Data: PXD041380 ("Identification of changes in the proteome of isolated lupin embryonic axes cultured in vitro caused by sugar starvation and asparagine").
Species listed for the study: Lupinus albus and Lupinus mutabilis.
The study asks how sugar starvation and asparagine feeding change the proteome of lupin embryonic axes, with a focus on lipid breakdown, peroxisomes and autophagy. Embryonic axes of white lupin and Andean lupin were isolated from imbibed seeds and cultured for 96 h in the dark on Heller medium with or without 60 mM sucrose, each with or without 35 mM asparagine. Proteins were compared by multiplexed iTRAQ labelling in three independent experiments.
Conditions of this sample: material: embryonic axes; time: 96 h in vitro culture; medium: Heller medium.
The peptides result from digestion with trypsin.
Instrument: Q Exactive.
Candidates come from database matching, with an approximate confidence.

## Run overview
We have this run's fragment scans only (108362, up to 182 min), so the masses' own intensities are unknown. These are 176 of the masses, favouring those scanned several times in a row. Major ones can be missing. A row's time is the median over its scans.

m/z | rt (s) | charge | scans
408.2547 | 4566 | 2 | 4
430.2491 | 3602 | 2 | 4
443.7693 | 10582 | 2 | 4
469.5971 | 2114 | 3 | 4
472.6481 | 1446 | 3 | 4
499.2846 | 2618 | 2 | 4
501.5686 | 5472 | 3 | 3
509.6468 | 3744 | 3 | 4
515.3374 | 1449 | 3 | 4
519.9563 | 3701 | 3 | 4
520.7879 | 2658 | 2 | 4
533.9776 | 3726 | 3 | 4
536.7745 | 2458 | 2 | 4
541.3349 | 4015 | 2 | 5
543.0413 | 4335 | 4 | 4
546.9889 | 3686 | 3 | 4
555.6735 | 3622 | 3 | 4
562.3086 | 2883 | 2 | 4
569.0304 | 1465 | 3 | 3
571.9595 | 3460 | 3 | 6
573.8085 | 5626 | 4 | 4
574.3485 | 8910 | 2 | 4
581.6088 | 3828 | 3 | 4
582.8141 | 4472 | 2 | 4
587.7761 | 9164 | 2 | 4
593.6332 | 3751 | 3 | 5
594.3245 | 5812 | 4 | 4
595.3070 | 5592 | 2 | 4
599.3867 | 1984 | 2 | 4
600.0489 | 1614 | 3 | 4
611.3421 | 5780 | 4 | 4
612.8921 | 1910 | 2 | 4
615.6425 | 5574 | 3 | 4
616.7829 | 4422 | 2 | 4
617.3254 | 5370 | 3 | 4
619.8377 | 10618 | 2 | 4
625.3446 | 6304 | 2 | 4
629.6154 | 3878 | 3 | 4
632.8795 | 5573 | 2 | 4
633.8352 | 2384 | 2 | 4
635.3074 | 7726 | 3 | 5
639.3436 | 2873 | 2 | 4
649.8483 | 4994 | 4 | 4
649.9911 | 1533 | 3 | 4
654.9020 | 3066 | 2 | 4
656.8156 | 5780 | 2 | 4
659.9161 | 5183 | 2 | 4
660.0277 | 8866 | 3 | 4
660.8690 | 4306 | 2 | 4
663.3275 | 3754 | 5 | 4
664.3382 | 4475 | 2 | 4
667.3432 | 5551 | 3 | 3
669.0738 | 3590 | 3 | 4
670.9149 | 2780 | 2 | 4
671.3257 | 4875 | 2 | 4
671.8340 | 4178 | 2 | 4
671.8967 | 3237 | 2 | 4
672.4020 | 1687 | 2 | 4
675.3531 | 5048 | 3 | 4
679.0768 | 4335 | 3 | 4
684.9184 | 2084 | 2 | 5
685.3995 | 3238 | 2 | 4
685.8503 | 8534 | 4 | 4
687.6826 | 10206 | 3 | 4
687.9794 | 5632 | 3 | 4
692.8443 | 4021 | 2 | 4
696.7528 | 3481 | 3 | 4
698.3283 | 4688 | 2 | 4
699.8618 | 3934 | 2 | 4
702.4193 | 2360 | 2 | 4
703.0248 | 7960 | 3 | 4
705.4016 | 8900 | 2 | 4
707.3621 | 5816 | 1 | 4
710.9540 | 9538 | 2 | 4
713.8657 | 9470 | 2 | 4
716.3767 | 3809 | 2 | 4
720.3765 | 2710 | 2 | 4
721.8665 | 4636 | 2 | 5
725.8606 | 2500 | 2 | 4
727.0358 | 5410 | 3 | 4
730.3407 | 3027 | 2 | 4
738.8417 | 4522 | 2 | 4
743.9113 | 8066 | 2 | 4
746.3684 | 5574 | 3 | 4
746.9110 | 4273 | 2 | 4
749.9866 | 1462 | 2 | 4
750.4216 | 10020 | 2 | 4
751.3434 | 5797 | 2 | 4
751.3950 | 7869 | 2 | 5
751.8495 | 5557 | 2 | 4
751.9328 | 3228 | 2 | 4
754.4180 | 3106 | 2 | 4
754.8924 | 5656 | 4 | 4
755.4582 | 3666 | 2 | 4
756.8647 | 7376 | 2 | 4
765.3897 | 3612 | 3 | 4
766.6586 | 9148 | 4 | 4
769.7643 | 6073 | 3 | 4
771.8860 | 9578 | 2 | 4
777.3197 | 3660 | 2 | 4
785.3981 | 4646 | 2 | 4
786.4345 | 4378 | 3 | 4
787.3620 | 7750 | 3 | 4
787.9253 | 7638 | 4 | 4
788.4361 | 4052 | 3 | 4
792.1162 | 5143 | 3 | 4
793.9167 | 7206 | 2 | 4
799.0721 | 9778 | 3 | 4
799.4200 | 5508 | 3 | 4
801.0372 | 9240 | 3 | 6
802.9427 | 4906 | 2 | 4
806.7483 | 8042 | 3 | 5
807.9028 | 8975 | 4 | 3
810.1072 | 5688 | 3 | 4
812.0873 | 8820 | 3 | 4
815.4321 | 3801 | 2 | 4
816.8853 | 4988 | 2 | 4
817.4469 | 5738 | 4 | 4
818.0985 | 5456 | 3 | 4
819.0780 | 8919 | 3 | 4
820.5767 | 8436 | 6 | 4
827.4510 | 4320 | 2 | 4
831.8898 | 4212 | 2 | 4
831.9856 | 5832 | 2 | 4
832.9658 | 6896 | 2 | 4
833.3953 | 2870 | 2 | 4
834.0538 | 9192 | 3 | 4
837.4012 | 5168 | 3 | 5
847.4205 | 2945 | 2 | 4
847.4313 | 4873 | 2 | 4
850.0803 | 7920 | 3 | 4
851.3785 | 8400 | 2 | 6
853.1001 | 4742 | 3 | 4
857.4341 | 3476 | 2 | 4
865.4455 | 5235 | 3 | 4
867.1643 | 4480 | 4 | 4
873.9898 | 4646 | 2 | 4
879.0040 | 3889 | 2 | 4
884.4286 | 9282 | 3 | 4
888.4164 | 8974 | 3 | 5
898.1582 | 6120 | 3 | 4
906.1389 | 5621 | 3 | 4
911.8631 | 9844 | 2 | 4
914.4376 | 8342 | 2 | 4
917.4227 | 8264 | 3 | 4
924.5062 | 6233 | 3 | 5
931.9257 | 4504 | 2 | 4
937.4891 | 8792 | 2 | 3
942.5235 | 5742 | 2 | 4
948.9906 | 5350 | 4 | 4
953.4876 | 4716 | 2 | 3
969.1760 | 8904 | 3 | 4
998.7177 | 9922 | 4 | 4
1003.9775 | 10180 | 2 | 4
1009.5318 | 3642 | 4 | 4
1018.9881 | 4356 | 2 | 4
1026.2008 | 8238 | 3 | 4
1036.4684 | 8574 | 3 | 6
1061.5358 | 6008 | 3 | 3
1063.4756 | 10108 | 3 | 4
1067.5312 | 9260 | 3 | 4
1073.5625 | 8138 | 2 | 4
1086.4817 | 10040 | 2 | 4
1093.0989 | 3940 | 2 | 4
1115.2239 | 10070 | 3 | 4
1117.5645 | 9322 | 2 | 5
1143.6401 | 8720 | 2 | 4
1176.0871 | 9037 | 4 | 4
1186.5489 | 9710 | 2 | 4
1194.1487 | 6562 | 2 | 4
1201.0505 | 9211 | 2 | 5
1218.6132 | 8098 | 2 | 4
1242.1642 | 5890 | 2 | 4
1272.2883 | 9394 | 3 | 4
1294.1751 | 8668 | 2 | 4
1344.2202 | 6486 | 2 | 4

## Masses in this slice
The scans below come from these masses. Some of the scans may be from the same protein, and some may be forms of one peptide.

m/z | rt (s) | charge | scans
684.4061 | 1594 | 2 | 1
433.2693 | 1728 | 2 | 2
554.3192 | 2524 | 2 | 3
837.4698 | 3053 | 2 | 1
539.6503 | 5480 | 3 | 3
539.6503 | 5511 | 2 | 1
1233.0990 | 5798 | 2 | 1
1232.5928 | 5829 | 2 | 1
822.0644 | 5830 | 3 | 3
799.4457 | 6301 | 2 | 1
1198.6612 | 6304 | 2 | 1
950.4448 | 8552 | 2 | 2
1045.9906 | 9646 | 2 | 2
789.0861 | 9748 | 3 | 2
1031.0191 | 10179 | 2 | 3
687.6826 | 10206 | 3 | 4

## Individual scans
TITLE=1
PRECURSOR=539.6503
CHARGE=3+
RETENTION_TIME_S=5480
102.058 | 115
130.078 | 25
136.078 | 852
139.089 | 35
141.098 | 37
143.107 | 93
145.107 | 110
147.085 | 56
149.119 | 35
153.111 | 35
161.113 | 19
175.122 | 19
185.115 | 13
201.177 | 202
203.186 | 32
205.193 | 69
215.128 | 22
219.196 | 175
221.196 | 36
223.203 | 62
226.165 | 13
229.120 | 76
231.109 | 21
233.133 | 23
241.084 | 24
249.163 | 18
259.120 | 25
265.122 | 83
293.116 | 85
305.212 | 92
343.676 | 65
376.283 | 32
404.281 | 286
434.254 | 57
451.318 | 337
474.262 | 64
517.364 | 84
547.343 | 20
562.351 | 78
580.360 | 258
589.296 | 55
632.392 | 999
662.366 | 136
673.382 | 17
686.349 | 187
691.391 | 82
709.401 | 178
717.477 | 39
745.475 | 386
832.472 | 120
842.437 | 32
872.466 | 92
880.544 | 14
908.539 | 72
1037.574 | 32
Best hit: (itraq8)-VLDIYEEK(itraq8) (0.99)
From: glutathione transferase (Lalb_Chr12g0208741, A0A6A4PP65, Lupinus albus)
Peaks accounted for:
y1 451.318
y1++ 226.165
y2 580.360
y3 709.401
y4 872.466
b1 404.281
b2 517.364
b3 632.392
b4 745.475
b5 908.539
b6 1037.574
y2-H2O 562.351
y3-H2O 691.391
a1 376.283
a4 717.477
a5 880.544
int. LD 229.120
intact tag 305.212

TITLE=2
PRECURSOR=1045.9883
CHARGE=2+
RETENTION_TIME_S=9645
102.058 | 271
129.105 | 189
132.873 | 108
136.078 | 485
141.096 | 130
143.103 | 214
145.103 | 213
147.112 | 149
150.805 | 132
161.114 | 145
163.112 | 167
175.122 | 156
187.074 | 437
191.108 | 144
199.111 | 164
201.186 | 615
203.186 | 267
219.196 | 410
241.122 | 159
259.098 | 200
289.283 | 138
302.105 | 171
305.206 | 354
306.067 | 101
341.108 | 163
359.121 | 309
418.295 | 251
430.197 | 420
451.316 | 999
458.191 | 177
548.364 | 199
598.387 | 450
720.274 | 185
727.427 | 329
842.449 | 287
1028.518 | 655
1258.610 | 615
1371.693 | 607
Best hit: DADGVC(mmts)ILTEWDEFK(itraq8) (0.99)
From: UDP-glucose 6-dehydrogenase (Lalb_Chr06g0175041, A0A6A4QHA6, Lupinus albus)
Peaks accounted for:
y1 451.316
y2 598.387
y3 727.427
y4 842.449
y5 1028.518
y7 1258.610
y8 1371.693
b2 187.074
b4 359.121
b5 458.191
b7 720.274
b4-H2O 341.108

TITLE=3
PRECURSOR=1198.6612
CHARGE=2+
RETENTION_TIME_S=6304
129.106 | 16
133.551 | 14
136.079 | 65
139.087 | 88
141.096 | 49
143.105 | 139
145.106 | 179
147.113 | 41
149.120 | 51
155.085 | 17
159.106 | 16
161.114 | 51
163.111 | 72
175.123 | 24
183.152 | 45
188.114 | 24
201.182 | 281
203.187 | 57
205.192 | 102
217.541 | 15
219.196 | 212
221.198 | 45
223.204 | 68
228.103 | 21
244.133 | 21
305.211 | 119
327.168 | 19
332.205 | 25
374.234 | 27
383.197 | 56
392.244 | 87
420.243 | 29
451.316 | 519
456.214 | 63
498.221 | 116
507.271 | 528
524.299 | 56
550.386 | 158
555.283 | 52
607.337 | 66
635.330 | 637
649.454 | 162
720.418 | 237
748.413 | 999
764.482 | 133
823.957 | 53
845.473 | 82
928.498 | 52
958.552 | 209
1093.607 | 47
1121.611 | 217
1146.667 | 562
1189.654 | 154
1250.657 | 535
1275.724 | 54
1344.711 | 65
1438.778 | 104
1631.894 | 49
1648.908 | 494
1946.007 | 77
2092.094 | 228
Best hit: (itraq8)-SDQLPIYEPGLDDVVK(itraq8) (0.99)
From: UDP-glucose 6-dehydrogenase (Lalb_Chr06g0175041, A0A6A4QHA6, Lupinus albus)
Peaks accounted for:
y1 451.316
y2 550.386
y3 649.454
y4 764.482
y8 1146.667
y10 1438.778
y12 1648.908
b1 392.244
b2 507.271
b3 635.330
b4 748.413
b5 845.473
b6 958.552
b7 1121.611
b8 1250.657
b15 1946.007
y12-NH3 1631.894
a3 607.337
a4 720.418
p-H2O++ 1189.654
int. PGLDD 498.221
intact tag 305.211

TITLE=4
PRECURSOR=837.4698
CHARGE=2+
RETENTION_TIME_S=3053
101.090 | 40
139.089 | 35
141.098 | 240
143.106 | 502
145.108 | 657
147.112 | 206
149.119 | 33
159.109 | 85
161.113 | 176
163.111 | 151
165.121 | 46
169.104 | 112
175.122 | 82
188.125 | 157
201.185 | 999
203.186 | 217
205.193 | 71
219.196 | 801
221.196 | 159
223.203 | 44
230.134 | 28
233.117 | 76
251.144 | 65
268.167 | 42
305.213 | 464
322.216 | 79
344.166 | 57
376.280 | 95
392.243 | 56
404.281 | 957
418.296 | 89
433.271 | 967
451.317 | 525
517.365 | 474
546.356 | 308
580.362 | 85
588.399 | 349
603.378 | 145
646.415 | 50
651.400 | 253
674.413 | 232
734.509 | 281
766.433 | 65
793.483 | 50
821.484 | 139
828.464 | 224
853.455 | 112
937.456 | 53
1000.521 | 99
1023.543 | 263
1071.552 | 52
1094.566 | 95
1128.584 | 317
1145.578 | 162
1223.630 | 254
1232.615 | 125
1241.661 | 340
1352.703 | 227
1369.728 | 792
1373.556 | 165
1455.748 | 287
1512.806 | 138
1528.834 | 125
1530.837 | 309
Best hit: (itraq8)-QIGAFSDAEK(itraq8) (0.99)
From: a variant or close relative of Putative ribosomal protein L4/L1e (Lalb_Chr20g0112921, A0A6A5NB09, Lupinus albus)
Peaks accounted for:
y1 451.317
y2 580.362
y3 651.400
y4 766.433
y5 853.455
y6 1000.521
y7 1071.552
y8 1128.584
y9 1241.661
b1 433.271
b2 546.356
b3 603.378
b4 674.413
b5 821.484
b7 1023.543
b8 1094.566
b9 1223.630
a4 646.415
a5 793.483
p-H2O++ 828.464
intact tag 305.213

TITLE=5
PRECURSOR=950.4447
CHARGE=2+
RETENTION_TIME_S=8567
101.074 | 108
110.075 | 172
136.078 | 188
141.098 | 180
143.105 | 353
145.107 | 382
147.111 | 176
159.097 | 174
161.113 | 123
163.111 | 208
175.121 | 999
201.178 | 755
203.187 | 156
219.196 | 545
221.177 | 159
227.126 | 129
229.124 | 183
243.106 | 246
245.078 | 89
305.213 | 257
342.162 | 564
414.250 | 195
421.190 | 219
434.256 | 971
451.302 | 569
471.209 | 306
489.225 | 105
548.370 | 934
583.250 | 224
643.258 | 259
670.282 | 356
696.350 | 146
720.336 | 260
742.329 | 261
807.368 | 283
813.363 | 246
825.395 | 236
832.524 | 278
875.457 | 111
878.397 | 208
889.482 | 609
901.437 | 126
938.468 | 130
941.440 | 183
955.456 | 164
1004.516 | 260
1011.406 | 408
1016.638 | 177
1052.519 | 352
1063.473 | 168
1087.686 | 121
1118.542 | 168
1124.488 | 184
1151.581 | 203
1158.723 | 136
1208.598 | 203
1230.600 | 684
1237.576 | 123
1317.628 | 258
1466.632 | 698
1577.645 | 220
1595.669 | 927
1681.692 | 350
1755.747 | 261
Best hit: (itraq8)-EC(mmts)SPEDLLIEMDR (0.99)
From: Methyltransferase (Lalb_Chr06g0170551, A0A6A4QF39, Lupinus albus)
Peaks accounted for:
y1 175.121
y3 421.190
y7 889.482
y8 1004.516
y10 1230.600
y11 1317.628
y12 1466.632
b1 434.256
b2 583.250
b3 670.282
b6 1011.406
b7 1124.488
b8 1237.576
p-H2O++ 941.440
intact tag 305.213
Probably mixed in: (itraq8)-EFDELNVGFALDEGQASPGDEFR, charge 3, m/z 949.45; its peaks: b3 696.350, y6 720.336, y7 807.368, b4 825.395, y8 878.397, b6 1052.519, y10 1063.473, b7 1151.581

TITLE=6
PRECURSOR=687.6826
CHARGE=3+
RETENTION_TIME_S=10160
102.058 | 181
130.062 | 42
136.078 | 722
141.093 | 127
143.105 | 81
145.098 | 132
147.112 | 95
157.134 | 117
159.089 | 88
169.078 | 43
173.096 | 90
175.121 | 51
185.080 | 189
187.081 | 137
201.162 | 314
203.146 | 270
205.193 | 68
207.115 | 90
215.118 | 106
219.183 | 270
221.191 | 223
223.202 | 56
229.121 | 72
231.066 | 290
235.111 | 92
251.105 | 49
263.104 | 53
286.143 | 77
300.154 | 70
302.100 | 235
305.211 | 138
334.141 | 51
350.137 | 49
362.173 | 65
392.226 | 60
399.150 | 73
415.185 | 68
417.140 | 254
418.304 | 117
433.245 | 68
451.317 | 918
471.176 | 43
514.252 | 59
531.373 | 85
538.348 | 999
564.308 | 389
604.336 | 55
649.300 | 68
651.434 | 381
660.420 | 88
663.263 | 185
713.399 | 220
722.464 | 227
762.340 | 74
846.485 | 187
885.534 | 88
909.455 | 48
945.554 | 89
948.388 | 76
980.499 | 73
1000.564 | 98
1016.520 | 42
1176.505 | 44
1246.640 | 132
Best hit: DDADFVVDALDYAISK(itraq8) (0.99)
From: alanine--glyoxylate transaminase (Lalb_Chr08g0231291, A0A6A4Q2H1, Lupinus albus)
Peaks accounted for:
y1 451.317
y2 538.348
y3 651.434
y4 722.464
y5 885.534
y6 1000.564
b2 231.066
b3 302.100
b6 663.263
b7 762.340
b9 948.388
b11 1176.505
int. DF 263.104
int. DAL 300.154
int. ADF 334.141
int. DYA 350.137
int. DFV 362.173
int. DALD 415.185
imm. Y 136.078
intact tag 305.211

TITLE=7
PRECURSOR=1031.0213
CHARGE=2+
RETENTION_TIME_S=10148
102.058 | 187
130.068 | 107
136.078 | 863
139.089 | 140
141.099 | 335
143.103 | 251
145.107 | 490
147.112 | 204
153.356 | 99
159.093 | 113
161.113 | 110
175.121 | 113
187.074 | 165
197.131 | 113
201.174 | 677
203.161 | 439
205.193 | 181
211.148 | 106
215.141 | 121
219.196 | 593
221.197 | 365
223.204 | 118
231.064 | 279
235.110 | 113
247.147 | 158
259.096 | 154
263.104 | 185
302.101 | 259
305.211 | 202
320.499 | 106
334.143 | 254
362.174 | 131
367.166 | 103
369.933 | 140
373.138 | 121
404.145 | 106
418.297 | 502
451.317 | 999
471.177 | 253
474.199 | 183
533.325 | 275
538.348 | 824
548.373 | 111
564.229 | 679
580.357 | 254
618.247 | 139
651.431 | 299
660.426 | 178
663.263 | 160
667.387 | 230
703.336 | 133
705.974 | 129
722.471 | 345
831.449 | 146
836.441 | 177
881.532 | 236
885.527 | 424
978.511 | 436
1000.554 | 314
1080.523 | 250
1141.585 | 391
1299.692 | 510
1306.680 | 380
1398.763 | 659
Same neutral mass as scan 6, in a different charge state and at about the same time. Recurring here: that scan's b3, b6, y1, y2, y3, y4, y5 and y6.
Best hit: DDADFVVDALDYAISK(itraq8) (0.99)
From: alanine--glyoxylate transaminase (Lalb_Chr08g0231291, A0A6A4Q2H1, Lupinus albus)
Peaks accounted for:
y1 451.317
y2 538.348
y3 651.431
y4 722.471
y5 885.527
y6 1000.554
y9 1299.692
y10 1398.763
b2 231.064
b3 302.101
b6 663.263
imm. Y 136.078
intact tag 305.211

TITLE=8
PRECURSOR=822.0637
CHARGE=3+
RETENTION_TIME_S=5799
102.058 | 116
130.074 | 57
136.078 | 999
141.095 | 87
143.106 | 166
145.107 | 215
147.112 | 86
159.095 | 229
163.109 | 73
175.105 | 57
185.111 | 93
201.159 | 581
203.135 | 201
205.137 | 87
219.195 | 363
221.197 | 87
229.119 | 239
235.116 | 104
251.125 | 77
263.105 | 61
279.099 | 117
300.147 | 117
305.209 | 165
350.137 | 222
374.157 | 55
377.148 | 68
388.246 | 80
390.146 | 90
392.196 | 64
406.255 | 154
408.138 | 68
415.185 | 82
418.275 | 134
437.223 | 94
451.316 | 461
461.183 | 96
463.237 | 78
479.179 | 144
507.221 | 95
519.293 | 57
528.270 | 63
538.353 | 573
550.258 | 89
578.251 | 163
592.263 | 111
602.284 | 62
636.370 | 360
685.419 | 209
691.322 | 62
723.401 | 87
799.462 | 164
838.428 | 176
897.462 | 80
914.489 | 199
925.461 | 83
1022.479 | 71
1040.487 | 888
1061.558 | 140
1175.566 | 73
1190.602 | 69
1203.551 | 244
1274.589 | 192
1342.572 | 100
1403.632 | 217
Best hit: (itraq8)-TMVSDSDYAEFDNFSK(itraq8) (0.99)
From: Putative ribosomal protein L4/L1e (Lalb_Chr20g0112921, A0A6A5NB09, Lupinus albus)
Peaks accounted for:
y1 451.316
y2 538.353
y3 685.419
y4 799.462
y5 914.489
y6 1061.558
y7 1190.602
b3 636.370
b4 723.401
b5 838.428
b6 925.461
b7 1040.487
b8 1203.551
b9 1274.589
b10 1403.632
y5-NH3 897.462
b2-H2O 519.293
b7-H2O 1022.479
int. FD 263.105
int. DY 279.099
int. DYA 350.137
int. FDN 377.148
int. DYAE 479.179
imm. Y 136.078

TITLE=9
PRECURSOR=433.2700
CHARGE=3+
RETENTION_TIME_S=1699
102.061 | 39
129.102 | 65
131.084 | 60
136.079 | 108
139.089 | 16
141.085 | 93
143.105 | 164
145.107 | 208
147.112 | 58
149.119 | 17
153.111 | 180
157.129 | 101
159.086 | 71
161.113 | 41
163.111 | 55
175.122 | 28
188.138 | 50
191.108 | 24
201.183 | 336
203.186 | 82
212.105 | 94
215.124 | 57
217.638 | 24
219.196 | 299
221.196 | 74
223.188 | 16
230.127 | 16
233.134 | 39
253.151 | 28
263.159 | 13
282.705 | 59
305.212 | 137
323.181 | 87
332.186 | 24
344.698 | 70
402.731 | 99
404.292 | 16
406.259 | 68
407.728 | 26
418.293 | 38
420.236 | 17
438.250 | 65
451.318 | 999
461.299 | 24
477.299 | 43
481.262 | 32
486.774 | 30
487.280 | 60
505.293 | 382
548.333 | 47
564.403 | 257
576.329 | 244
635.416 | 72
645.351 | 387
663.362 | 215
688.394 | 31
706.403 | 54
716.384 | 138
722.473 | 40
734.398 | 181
Best hit: (itraq8)-AEASAIK(itraq8) (0.95)
From: Putative ribosomal protein L4/L1e (Lalb_Chr20g0112921, A0A6A5NB09, Lupinus albus)
Peaks accounted for:
y1 451.318
y2 564.403
y2++ 282.705
y4 722.473
b2 505.293
b3 576.329
b4 663.362
b5 734.398
b2-H2O 487.280
b4-H2O 645.351
b5-H2O 716.384
a2 477.299
a3 548.333
a5 706.403
intact tag 305.212

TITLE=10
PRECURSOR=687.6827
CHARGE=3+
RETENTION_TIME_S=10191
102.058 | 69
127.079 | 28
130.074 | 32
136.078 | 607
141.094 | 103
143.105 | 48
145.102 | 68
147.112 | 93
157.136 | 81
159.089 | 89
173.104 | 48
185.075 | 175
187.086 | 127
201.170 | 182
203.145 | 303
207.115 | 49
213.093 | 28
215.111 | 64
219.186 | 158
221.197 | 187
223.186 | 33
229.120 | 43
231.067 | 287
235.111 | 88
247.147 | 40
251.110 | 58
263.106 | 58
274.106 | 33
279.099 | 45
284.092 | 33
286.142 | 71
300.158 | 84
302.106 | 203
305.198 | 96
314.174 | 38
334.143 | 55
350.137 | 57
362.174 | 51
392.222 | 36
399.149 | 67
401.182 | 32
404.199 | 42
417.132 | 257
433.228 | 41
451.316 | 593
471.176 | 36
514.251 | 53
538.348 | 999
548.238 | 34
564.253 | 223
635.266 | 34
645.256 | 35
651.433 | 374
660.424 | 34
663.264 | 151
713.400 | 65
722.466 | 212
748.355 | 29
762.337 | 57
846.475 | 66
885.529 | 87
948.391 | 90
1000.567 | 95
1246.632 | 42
The same precursor as scan 6. Recurring here: that scan's b7, b9, y1, y2, y3, y4, y5 and y6.
Best hit: DDADFVVDALDYAISK(itraq8) (0.99)
From: alanine--glyoxylate transaminase (Lalb_Chr08g0231291, A0A6A4Q2H1, Lupinus albus)
Peaks accounted for:
y1 451.316
y2 538.348
y3 651.433
y4 722.466
y5 885.529
y6 1000.567
b4 417.132
b6 663.264
b7 762.337
b9 948.391
b3-H2O 284.092
b6-H2O 645.256
a3 274.106
a6 635.266
int. LD 229.120
int. DY 279.099
imm. Y 136.078

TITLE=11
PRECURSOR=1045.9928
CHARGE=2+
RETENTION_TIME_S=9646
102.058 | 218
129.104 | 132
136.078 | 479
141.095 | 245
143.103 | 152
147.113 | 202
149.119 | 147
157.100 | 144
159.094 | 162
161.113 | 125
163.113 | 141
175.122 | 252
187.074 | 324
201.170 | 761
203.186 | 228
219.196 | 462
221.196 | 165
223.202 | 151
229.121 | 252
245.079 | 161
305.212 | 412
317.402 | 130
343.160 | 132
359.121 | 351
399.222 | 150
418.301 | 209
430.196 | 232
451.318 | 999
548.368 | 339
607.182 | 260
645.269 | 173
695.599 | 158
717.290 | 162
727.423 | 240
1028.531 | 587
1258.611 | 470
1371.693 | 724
Same precursor as scan 2 and at about the same time. Shared peaks include scan 2's b2, b4, y1, y3, y5, y7 and y8.
Best hit: DADGVC(mmts)ILTEWDEFK(itraq8) (0.99)
From: UDP-glucose 6-dehydrogenase (Lalb_Chr06g0175041, A0A6A4QHA6, Lupinus albus)
Peaks accounted for:
y1 451.318
y3 727.423
y5 1028.531
y7 1258.611
y8 1371.693
b2 187.074
b4 359.121
b6 607.182
int. ADGV 343.160
imm. W 159.094
intact tag 305.212

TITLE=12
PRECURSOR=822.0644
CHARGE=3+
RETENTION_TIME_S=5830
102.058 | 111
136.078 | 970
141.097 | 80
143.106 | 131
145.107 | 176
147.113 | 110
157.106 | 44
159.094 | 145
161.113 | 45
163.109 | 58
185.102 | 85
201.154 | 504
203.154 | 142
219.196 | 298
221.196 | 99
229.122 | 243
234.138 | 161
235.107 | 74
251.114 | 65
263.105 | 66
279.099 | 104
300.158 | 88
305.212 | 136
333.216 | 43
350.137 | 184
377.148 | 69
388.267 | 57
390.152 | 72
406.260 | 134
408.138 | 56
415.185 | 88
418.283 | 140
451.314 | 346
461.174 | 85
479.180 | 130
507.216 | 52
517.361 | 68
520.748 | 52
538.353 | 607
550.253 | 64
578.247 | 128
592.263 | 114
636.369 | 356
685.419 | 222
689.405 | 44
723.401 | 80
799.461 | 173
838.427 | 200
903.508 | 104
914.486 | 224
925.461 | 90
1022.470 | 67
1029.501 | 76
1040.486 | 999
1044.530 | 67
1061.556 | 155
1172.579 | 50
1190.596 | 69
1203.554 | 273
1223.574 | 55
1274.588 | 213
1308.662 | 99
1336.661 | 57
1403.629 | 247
The same precursor as scan 8. Shared peaks include scan 8's b10, y1, y2, y3, y4, y5, y6 and y7.
Best hit: (itraq8)-TMVSDSDYAEFDNFSK(itraq8) (0.99)
From: Putative ribosomal protein L4/L1e (Lalb_Chr20g0112921, A0A6A5NB09, Lupinus albus)
Peaks accounted for:
y1 451.314
y2 538.353
y3 685.419
y4 799.461
y5 914.486
y6 1061.556
y7 1190.596
b1 406.260
b3 636.369
b4 723.401
b5 838.427
b6 925.461
b7 1040.486
b8 1203.554
b9 1274.588
b10 1403.629
y6-NH3 1044.530
y7-H2O 1172.579
b7-H2O 1022.470
int. YA 235.107
int. FD 263.105
int. DY 279.099
int. DYA 350.137
int. FDN 377.148
int. DYAE 479.180
intact tag 305.212

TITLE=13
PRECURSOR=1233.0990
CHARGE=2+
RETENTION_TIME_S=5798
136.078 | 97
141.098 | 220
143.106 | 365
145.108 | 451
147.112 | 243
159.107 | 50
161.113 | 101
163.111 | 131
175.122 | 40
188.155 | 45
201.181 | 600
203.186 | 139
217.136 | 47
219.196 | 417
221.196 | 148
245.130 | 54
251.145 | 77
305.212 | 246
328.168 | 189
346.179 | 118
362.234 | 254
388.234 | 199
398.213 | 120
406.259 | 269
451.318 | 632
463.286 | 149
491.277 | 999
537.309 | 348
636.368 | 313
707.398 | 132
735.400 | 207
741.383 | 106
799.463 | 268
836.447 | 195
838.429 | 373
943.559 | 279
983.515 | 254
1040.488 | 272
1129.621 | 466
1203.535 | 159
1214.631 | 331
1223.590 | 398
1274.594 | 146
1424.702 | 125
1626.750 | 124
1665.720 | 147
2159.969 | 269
Best hit: (itraq8)-TMVSDSDYAEFDNFSK(itraq8) via the M+1 peak (0.99)
From: Putative ribosomal protein L4/L1e (Lalb_Chr20g0112921, A0A6A5NB09, Lupinus albus)
Peaks accounted for:
y1 451.318
y4 799.463
y9 1424.702
y11 1626.750
b1 406.259
b2 537.309
b3 636.368
b5 838.429
b7 1040.488
b8 1203.535
b9 1274.594
b12 1665.720
p-H2O++ 1223.590
imm. Y 136.078
intact tag 305.212

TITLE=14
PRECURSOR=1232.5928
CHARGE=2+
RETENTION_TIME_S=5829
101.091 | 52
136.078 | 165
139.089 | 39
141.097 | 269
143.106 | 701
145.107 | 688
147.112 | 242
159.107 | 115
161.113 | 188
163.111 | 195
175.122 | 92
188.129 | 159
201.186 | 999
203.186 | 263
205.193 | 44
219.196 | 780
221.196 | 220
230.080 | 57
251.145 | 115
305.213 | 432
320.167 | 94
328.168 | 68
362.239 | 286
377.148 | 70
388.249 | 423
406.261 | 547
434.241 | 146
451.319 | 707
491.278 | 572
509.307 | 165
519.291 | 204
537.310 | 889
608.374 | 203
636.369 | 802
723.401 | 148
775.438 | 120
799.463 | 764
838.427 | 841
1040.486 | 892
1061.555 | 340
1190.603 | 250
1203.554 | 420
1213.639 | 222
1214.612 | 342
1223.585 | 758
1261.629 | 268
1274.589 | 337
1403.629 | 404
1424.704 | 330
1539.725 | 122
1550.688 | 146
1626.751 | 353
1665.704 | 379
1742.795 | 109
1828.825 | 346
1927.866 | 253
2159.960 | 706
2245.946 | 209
The same neutral mass as scan 12, in a different charge state and at about the same time. Recurring here: that scan's b7, b8, b9, b10, y1, y4, y6 and y7.
Best hit: (itraq8)-TMVSDSDYAEFDNFSK(itraq8) (0.99)
From: Putative ribosomal protein L4/L1e (Lalb_Chr20g0112921, A0A6A5NB09, Lupinus albus)
Peaks accounted for:
y1 451.319
y4 799.463
y6 1061.555
y7 1190.603
y8 1261.629
y9 1424.704
y10 1539.725
y11 1626.751
y13 1828.825
y14 1927.866
b1 406.261
b2 537.310
b3 636.369
b4 723.401
b5 838.427
b7 1040.486
b8 1203.554
b9 1274.589
b10 1403.629
b11 1550.688
b12 1665.704
b2-H2O 519.291
a2 509.307
a3 608.374
p-H2O++ 1223.585
int. FDN 377.148
imm. Y 136.078
intact tag 305.213

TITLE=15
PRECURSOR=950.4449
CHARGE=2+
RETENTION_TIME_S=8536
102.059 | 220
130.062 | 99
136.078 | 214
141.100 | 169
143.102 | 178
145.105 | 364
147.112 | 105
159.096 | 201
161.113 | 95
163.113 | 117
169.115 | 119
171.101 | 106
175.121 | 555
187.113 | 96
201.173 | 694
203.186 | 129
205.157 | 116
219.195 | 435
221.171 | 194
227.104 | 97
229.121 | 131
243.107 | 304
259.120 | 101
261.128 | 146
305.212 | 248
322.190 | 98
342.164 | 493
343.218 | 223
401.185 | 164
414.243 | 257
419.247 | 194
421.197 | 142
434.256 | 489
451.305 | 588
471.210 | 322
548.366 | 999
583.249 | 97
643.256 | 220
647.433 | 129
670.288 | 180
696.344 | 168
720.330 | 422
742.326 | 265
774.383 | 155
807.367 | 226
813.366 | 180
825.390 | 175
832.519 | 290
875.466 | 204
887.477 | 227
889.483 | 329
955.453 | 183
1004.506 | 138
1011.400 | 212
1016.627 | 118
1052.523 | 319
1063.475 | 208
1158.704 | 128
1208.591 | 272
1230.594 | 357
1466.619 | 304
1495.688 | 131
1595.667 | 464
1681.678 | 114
The same precursor as scan 5. The peaks in common include that scan's b2, b3, b6, y1, y7, y8, y10 and y12.
Best hit: (itraq8)-EC(mmts)SPEDLLIEMDR (0.99)
From: Methyltransferase (Lalb_Chr06g0170551, A0A6A4QF39, Lupinus albus)
Peaks accounted for:
y1 175.121
y7 889.483
y8 1004.506
y10 1230.594
y12 1466.619
b1 434.256
b2 583.249
b3 670.288
b6 1011.400
intact tag 305.212
Probably mixed in: (itraq8)-EFDELNVGFALDEGQASPGDEFR, charge 3, m/z 949.45; its peaks: b3 696.344, y6 720.330, b4 825.390, b6 1052.523, y10 1063.475

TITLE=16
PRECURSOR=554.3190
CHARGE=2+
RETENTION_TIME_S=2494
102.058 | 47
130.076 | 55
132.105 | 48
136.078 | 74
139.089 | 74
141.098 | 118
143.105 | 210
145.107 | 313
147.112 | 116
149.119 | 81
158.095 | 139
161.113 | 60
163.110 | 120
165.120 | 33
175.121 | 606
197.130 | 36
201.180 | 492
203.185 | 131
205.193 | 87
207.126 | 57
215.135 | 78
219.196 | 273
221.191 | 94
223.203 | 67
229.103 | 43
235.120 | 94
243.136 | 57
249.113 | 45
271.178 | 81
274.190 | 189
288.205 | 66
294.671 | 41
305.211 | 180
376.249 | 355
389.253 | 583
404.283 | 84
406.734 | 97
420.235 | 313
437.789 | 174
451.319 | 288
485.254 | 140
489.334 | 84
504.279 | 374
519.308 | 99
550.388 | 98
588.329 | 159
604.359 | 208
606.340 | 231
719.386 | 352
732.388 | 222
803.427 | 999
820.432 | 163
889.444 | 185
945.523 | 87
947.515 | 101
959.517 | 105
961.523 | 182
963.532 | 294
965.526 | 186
Best hit: (itraq8)-ALDDTLR (0.99)
From: 3-dehydroquinate synthase, chloroplastic (LLUT_LOCUS12513, A0AAV1WR64, Lupinus luteus)
Peaks accounted for:
y1 175.121
y2 288.205
y3 389.253
y4 504.279
y6 732.388
b1 376.249
b2 489.334
b3 604.359
b4 719.386
b5 820.432
y1-NH3 158.095
y2-NH3 271.178
intact tag 305.211

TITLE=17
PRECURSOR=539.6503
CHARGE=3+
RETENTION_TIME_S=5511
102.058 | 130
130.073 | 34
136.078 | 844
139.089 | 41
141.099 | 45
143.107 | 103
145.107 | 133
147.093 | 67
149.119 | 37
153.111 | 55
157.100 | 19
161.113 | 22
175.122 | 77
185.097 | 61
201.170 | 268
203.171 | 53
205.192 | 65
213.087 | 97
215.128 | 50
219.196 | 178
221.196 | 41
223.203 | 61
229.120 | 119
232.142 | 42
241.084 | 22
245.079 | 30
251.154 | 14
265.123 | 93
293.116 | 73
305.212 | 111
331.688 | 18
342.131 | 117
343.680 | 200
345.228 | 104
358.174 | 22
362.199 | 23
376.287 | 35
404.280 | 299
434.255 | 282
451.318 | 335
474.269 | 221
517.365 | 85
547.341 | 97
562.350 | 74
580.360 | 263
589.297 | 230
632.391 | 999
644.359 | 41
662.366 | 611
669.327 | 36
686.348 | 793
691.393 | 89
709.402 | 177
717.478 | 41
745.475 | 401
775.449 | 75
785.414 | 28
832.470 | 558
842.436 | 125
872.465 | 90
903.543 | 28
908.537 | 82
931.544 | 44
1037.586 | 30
Same precursor as scan 1. Recurring here: that scan's b3, b4, b5, b6, y1, y2, y3 and y4.
Best hit: (itraq8)-VLDIYEEK(itraq8) (0.99)
From: glutathione transferase (Lalb_Chr12g0208741, A0A6A4PP65, Lupinus albus)
Peaks accounted for:
y1 451.318
y2 580.360
y3 709.402
y4 872.465
b1 404.280
b2 517.365
b3 632.391
b4 745.475
b5 908.537
b6 1037.586
y2-H2O 562.350
y3-H2O 691.393
a1 376.287
a4 717.478
intact tag 305.212

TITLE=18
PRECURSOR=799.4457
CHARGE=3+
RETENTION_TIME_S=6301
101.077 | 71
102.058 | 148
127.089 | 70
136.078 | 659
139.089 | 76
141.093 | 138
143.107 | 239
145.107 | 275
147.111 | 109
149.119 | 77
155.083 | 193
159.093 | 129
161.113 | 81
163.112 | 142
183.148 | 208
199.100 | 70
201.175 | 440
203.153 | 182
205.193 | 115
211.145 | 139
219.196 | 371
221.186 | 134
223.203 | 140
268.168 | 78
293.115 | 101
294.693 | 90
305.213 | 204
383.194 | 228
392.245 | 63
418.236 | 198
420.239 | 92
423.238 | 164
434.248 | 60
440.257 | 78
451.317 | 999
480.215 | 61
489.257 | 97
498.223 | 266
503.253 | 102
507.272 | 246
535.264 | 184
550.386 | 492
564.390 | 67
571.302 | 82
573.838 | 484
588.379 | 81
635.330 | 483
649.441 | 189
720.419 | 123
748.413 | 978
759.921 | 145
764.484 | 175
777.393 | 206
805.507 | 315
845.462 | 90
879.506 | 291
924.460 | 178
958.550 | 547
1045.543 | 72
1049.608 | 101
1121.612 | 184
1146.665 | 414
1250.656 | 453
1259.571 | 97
Same neutral mass as scan 3, in a different charge state and at about the same time. The peaks in common include that scan's b5, b6, b7, b8, y1, y2, y4 and y8.
Best hit: (itraq8)-SDQLPIYEPGLDDVVK(itraq8) (0.99)
From: UDP-glucose 6-dehydrogenase (Lalb_Chr06g0175041, A0A6A4QHA6, Lupinus albus)
Peaks accounted for:
y1 451.317
y2 550.386
y4 764.484
y5 879.506
y5++ 440.257
y7 1049.608
y8 1146.665
y8++ 573.838
b1 392.245
b2 507.272
b3 635.330
b4 748.413
b5 845.462
b6 958.550
b7 1121.612
b8 1250.656
b2-H2O 489.257
a4 720.419
int. PG 155.083
int. LP-CO 183.148
int. LP 211.145
int. YE 293.115
int. PGLD 383.194
int. PIYE 503.253
intact tag 305.213

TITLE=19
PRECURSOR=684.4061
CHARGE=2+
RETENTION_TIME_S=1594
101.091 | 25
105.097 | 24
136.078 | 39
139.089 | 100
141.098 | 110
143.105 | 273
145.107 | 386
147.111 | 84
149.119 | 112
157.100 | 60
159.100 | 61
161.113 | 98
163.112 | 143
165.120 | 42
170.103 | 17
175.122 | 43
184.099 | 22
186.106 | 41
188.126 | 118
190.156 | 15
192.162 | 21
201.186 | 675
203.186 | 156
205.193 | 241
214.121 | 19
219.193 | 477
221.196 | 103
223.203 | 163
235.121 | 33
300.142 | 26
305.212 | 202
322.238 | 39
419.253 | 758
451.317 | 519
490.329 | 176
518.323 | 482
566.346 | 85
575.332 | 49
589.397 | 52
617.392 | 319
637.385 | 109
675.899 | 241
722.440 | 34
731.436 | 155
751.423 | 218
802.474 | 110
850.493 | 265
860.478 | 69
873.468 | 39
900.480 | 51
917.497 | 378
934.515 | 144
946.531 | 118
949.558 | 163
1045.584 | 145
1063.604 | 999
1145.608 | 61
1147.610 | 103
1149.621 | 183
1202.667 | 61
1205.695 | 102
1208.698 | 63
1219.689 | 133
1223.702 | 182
Best hit: (itraq8)-NVVNADK(itraq8) (0.99)
From: UDP-glucose 6-dehydrogenase (Lalb_Chr06g0175041, A0A6A4QHA6, Lupinus albus)
Peaks accounted for:
y1 451.317
y2 566.346
y3 637.385
y4 751.423
y5 850.493
y6 949.558
b1 419.253
b2 518.323
b3 617.392
b4 731.436
b5 802.474
b6 917.497
b6-NH3 900.480
a2 490.329
a3 589.397
p-NH3++ 675.899
intact tag 305.212

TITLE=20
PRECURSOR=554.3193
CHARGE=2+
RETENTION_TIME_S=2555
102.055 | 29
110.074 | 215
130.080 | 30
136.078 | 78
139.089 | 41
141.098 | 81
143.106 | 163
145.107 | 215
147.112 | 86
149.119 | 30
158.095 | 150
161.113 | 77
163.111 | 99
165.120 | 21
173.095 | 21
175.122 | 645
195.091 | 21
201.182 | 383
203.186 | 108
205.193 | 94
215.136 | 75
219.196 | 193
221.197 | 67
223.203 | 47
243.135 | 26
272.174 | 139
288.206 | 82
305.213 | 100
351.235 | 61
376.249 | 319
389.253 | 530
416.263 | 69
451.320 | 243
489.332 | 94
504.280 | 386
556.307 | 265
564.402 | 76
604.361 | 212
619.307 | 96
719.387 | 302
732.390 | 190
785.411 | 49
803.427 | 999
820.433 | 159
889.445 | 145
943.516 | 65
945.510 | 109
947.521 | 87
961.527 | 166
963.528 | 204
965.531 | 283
The same precursor as scan 16. Shared peaks include that scan's b3, b4, b5, y1, y2, y3, y4 and y6.
Best hit: (itraq8)-ALDDTLR (0.99)
From: 3-dehydroquinate synthase, chloroplastic (LLUT_LOCUS12513, A0AAV1WR64, Lupinus luteus)
Peaks accounted for:
y1 175.122
y2 288.206
y3 389.253
y4 504.280
y5 619.307
y6 732.390
b1 376.249
b2 489.332
b3 604.361
b4 719.387
b5 820.433
y1-NH3 158.095
intact tag 305.213

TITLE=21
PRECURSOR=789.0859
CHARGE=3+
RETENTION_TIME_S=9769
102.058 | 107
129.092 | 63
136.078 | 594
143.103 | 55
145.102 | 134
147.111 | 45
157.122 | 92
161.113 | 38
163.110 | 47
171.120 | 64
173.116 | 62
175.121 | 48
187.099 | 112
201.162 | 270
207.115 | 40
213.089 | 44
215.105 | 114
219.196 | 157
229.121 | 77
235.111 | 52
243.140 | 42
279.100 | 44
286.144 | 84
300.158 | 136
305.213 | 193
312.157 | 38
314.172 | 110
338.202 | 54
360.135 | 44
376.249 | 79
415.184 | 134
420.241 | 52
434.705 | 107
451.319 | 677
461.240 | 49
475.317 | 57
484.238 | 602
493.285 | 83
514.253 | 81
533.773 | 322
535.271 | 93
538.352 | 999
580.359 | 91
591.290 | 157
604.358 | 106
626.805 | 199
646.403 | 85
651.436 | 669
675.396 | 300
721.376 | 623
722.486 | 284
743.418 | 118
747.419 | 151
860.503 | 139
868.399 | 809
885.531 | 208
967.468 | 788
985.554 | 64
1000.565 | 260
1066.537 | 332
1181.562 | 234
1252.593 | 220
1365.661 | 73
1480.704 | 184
Relative to scan 7, the neutral mass is about 304.21 Da heavier. Shared peaks include scan 7's y1, y2, y3, y5 and y6. Moved by the same mass: scan 7's b2 to 535.271, b6 to 967.468.
Best hit: (itraq8)-DDADFVVDALDYAISK(itraq8) (0.99)
From: alanine--glyoxylate transaminase (Lalb_Chr08g0231291, A0A6A4Q2H1, Lupinus albus)
Peaks accounted for:
y1 451.319
y2 538.352
y3 651.436
y5 885.531
y6 1000.565
b1 420.241
b2 535.271
b5 868.399
b6 967.468
b7 1066.537
b8 1181.562
b9 1252.593
b11 1480.704
int. LD 229.121
int. DY 279.100
int. DAL 300.158
int. VVD 314.172
int. DALD 415.184
int. DFVV 461.240
imm. Y 136.078
intact tag 305.213

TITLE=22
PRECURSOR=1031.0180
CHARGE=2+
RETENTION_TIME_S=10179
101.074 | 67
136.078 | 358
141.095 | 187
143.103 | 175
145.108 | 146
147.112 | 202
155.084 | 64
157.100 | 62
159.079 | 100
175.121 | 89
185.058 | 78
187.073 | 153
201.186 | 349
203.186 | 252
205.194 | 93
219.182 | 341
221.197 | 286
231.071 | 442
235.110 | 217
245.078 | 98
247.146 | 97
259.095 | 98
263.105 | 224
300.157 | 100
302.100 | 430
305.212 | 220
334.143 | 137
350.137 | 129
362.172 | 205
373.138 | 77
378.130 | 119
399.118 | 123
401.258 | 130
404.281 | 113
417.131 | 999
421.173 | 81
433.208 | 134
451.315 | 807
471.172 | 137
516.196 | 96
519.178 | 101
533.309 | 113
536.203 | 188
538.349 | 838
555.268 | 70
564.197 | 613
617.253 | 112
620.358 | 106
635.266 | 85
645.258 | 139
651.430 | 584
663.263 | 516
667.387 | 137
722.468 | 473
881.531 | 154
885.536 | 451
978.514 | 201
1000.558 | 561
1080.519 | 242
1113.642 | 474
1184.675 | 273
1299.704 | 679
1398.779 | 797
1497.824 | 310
Same neutral mass as scan 6, at another charge and at about the same time. Recurring here: that scan's b3, b6, y1, y2, y3, y4, y5 and y6.
Best hit: DDADFVVDALDYAISK(itraq8) (0.99)
From: alanine--glyoxylate transaminase (Lalb_Chr08g0231291, A0A6A4Q2H1, Lupinus albus)
Peaks accounted for:
y1 451.315
y2 538.349
y3 651.430
y4 722.468
y5 885.536
y6 1000.558
y7 1113.642
y8 1184.675
y9 1299.704
y10 1398.779
y11 1497.824
b3 302.100
b4 417.131
b5 564.197
b6 663.263
b4-H2O 399.118
b6-H2O 645.258
a6 635.266
int. DAL 300.157
int. DFV 362.172
int. ADFV 433.208
imm. Y 136.078
intact tag 305.212

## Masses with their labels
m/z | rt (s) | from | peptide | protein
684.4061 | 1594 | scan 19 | (itraq8)-NVVNADK(itraq8) | UDP-glucose 6-dehydrogenase (A0A6A4QHA6)
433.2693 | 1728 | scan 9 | (itraq8)-AEASAIK(itraq8) | Putative ribosomal protein L4/L1e (A0A6A5NB09)
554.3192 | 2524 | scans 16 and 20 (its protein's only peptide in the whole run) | (itraq8)-ALDDTLR | 3-dehydroquinate synthase, chloroplastic (A0AAV1WR64) (rests on one peptide)
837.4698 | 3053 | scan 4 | (itraq8)-QIGAFSDAEK(itraq8) | a variant or close relative of Putative ribosomal protein L4/L1e (A0A6A5NB09)
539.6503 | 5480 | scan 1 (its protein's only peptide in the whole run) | (itraq8)-VLDIYEEK(itraq8) | glutathione transferase (A0A6A4PP65) (rests on one peptide)
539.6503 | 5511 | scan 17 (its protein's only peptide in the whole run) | (itraq8)-VLDIYEEK(itraq8) | glutathione transferase (A0A6A4PP65) (rests on one peptide)
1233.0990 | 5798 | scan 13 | (itraq8)-TMVSDSDYAEFDNFSK(itraq8) via the M+1 peak | Putative ribosomal protein L4/L1e (A0A6A5NB09)
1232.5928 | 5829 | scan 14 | (itraq8)-TMVSDSDYAEFDNFSK(itraq8) | Putative ribosomal protein L4/L1e (A0A6A5NB09)
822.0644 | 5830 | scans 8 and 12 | (itraq8)-TMVSDSDYAEFDNFSK(itraq8) | Putative ribosomal protein L4/L1e (A0A6A5NB09)
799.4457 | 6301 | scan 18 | (itraq8)-SDQLPIYEPGLDDVVK(itraq8) | UDP-glucose 6-dehydrogenase (A0A6A4QHA6)
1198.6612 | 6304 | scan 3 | (itraq8)-SDQLPIYEPGLDDVVK(itraq8) | UDP-glucose 6-dehydrogenase (A0A6A4QHA6)
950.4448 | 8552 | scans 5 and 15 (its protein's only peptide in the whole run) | (itraq8)-EC(mmts)SPEDLLIEMDR | Methyltransferase (A0A6A4QF39) (rests on one peptide)
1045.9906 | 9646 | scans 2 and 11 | DADGVC(mmts)ILTEWDEFK(itraq8) | UDP-glucose 6-dehydrogenase (A0A6A4QHA6)
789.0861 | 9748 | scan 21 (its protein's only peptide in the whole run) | (itraq8)-DDADFVVDALDYAISK(itraq8) | alanine--glyoxylate transaminase (A0A6A4Q2H1) (rests on one peptide)
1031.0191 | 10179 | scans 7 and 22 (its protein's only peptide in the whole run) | DDADFVVDALDYAISK(itraq8) | alanine--glyoxylate transaminase (A0A6A4Q2H1) (rests on one peptide)
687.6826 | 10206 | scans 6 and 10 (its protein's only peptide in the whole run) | DDADFVVDALDYAISK(itraq8) | alanine--glyoxylate transaminase (A0A6A4Q2H1) (rests on one peptide)

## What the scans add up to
- Scans 2, 3, 11, 18 and 19: 3 peptides of UDP-glucose 6-dehydrogenase (Lalb_Chr06g0175041, A0A6A4QHA6, Lupinus albus). These scans cover residues 44-59, 412-426 and 448-454 of its 480 residues.
- Scans 4, 8, 9, 12, 13 and 14: 3 peptides of Putative ribosomal protein L4/L1e (Lalb_Chr20g0112921, A0A6A5NB09, Lupinus albus) or of its close relatives.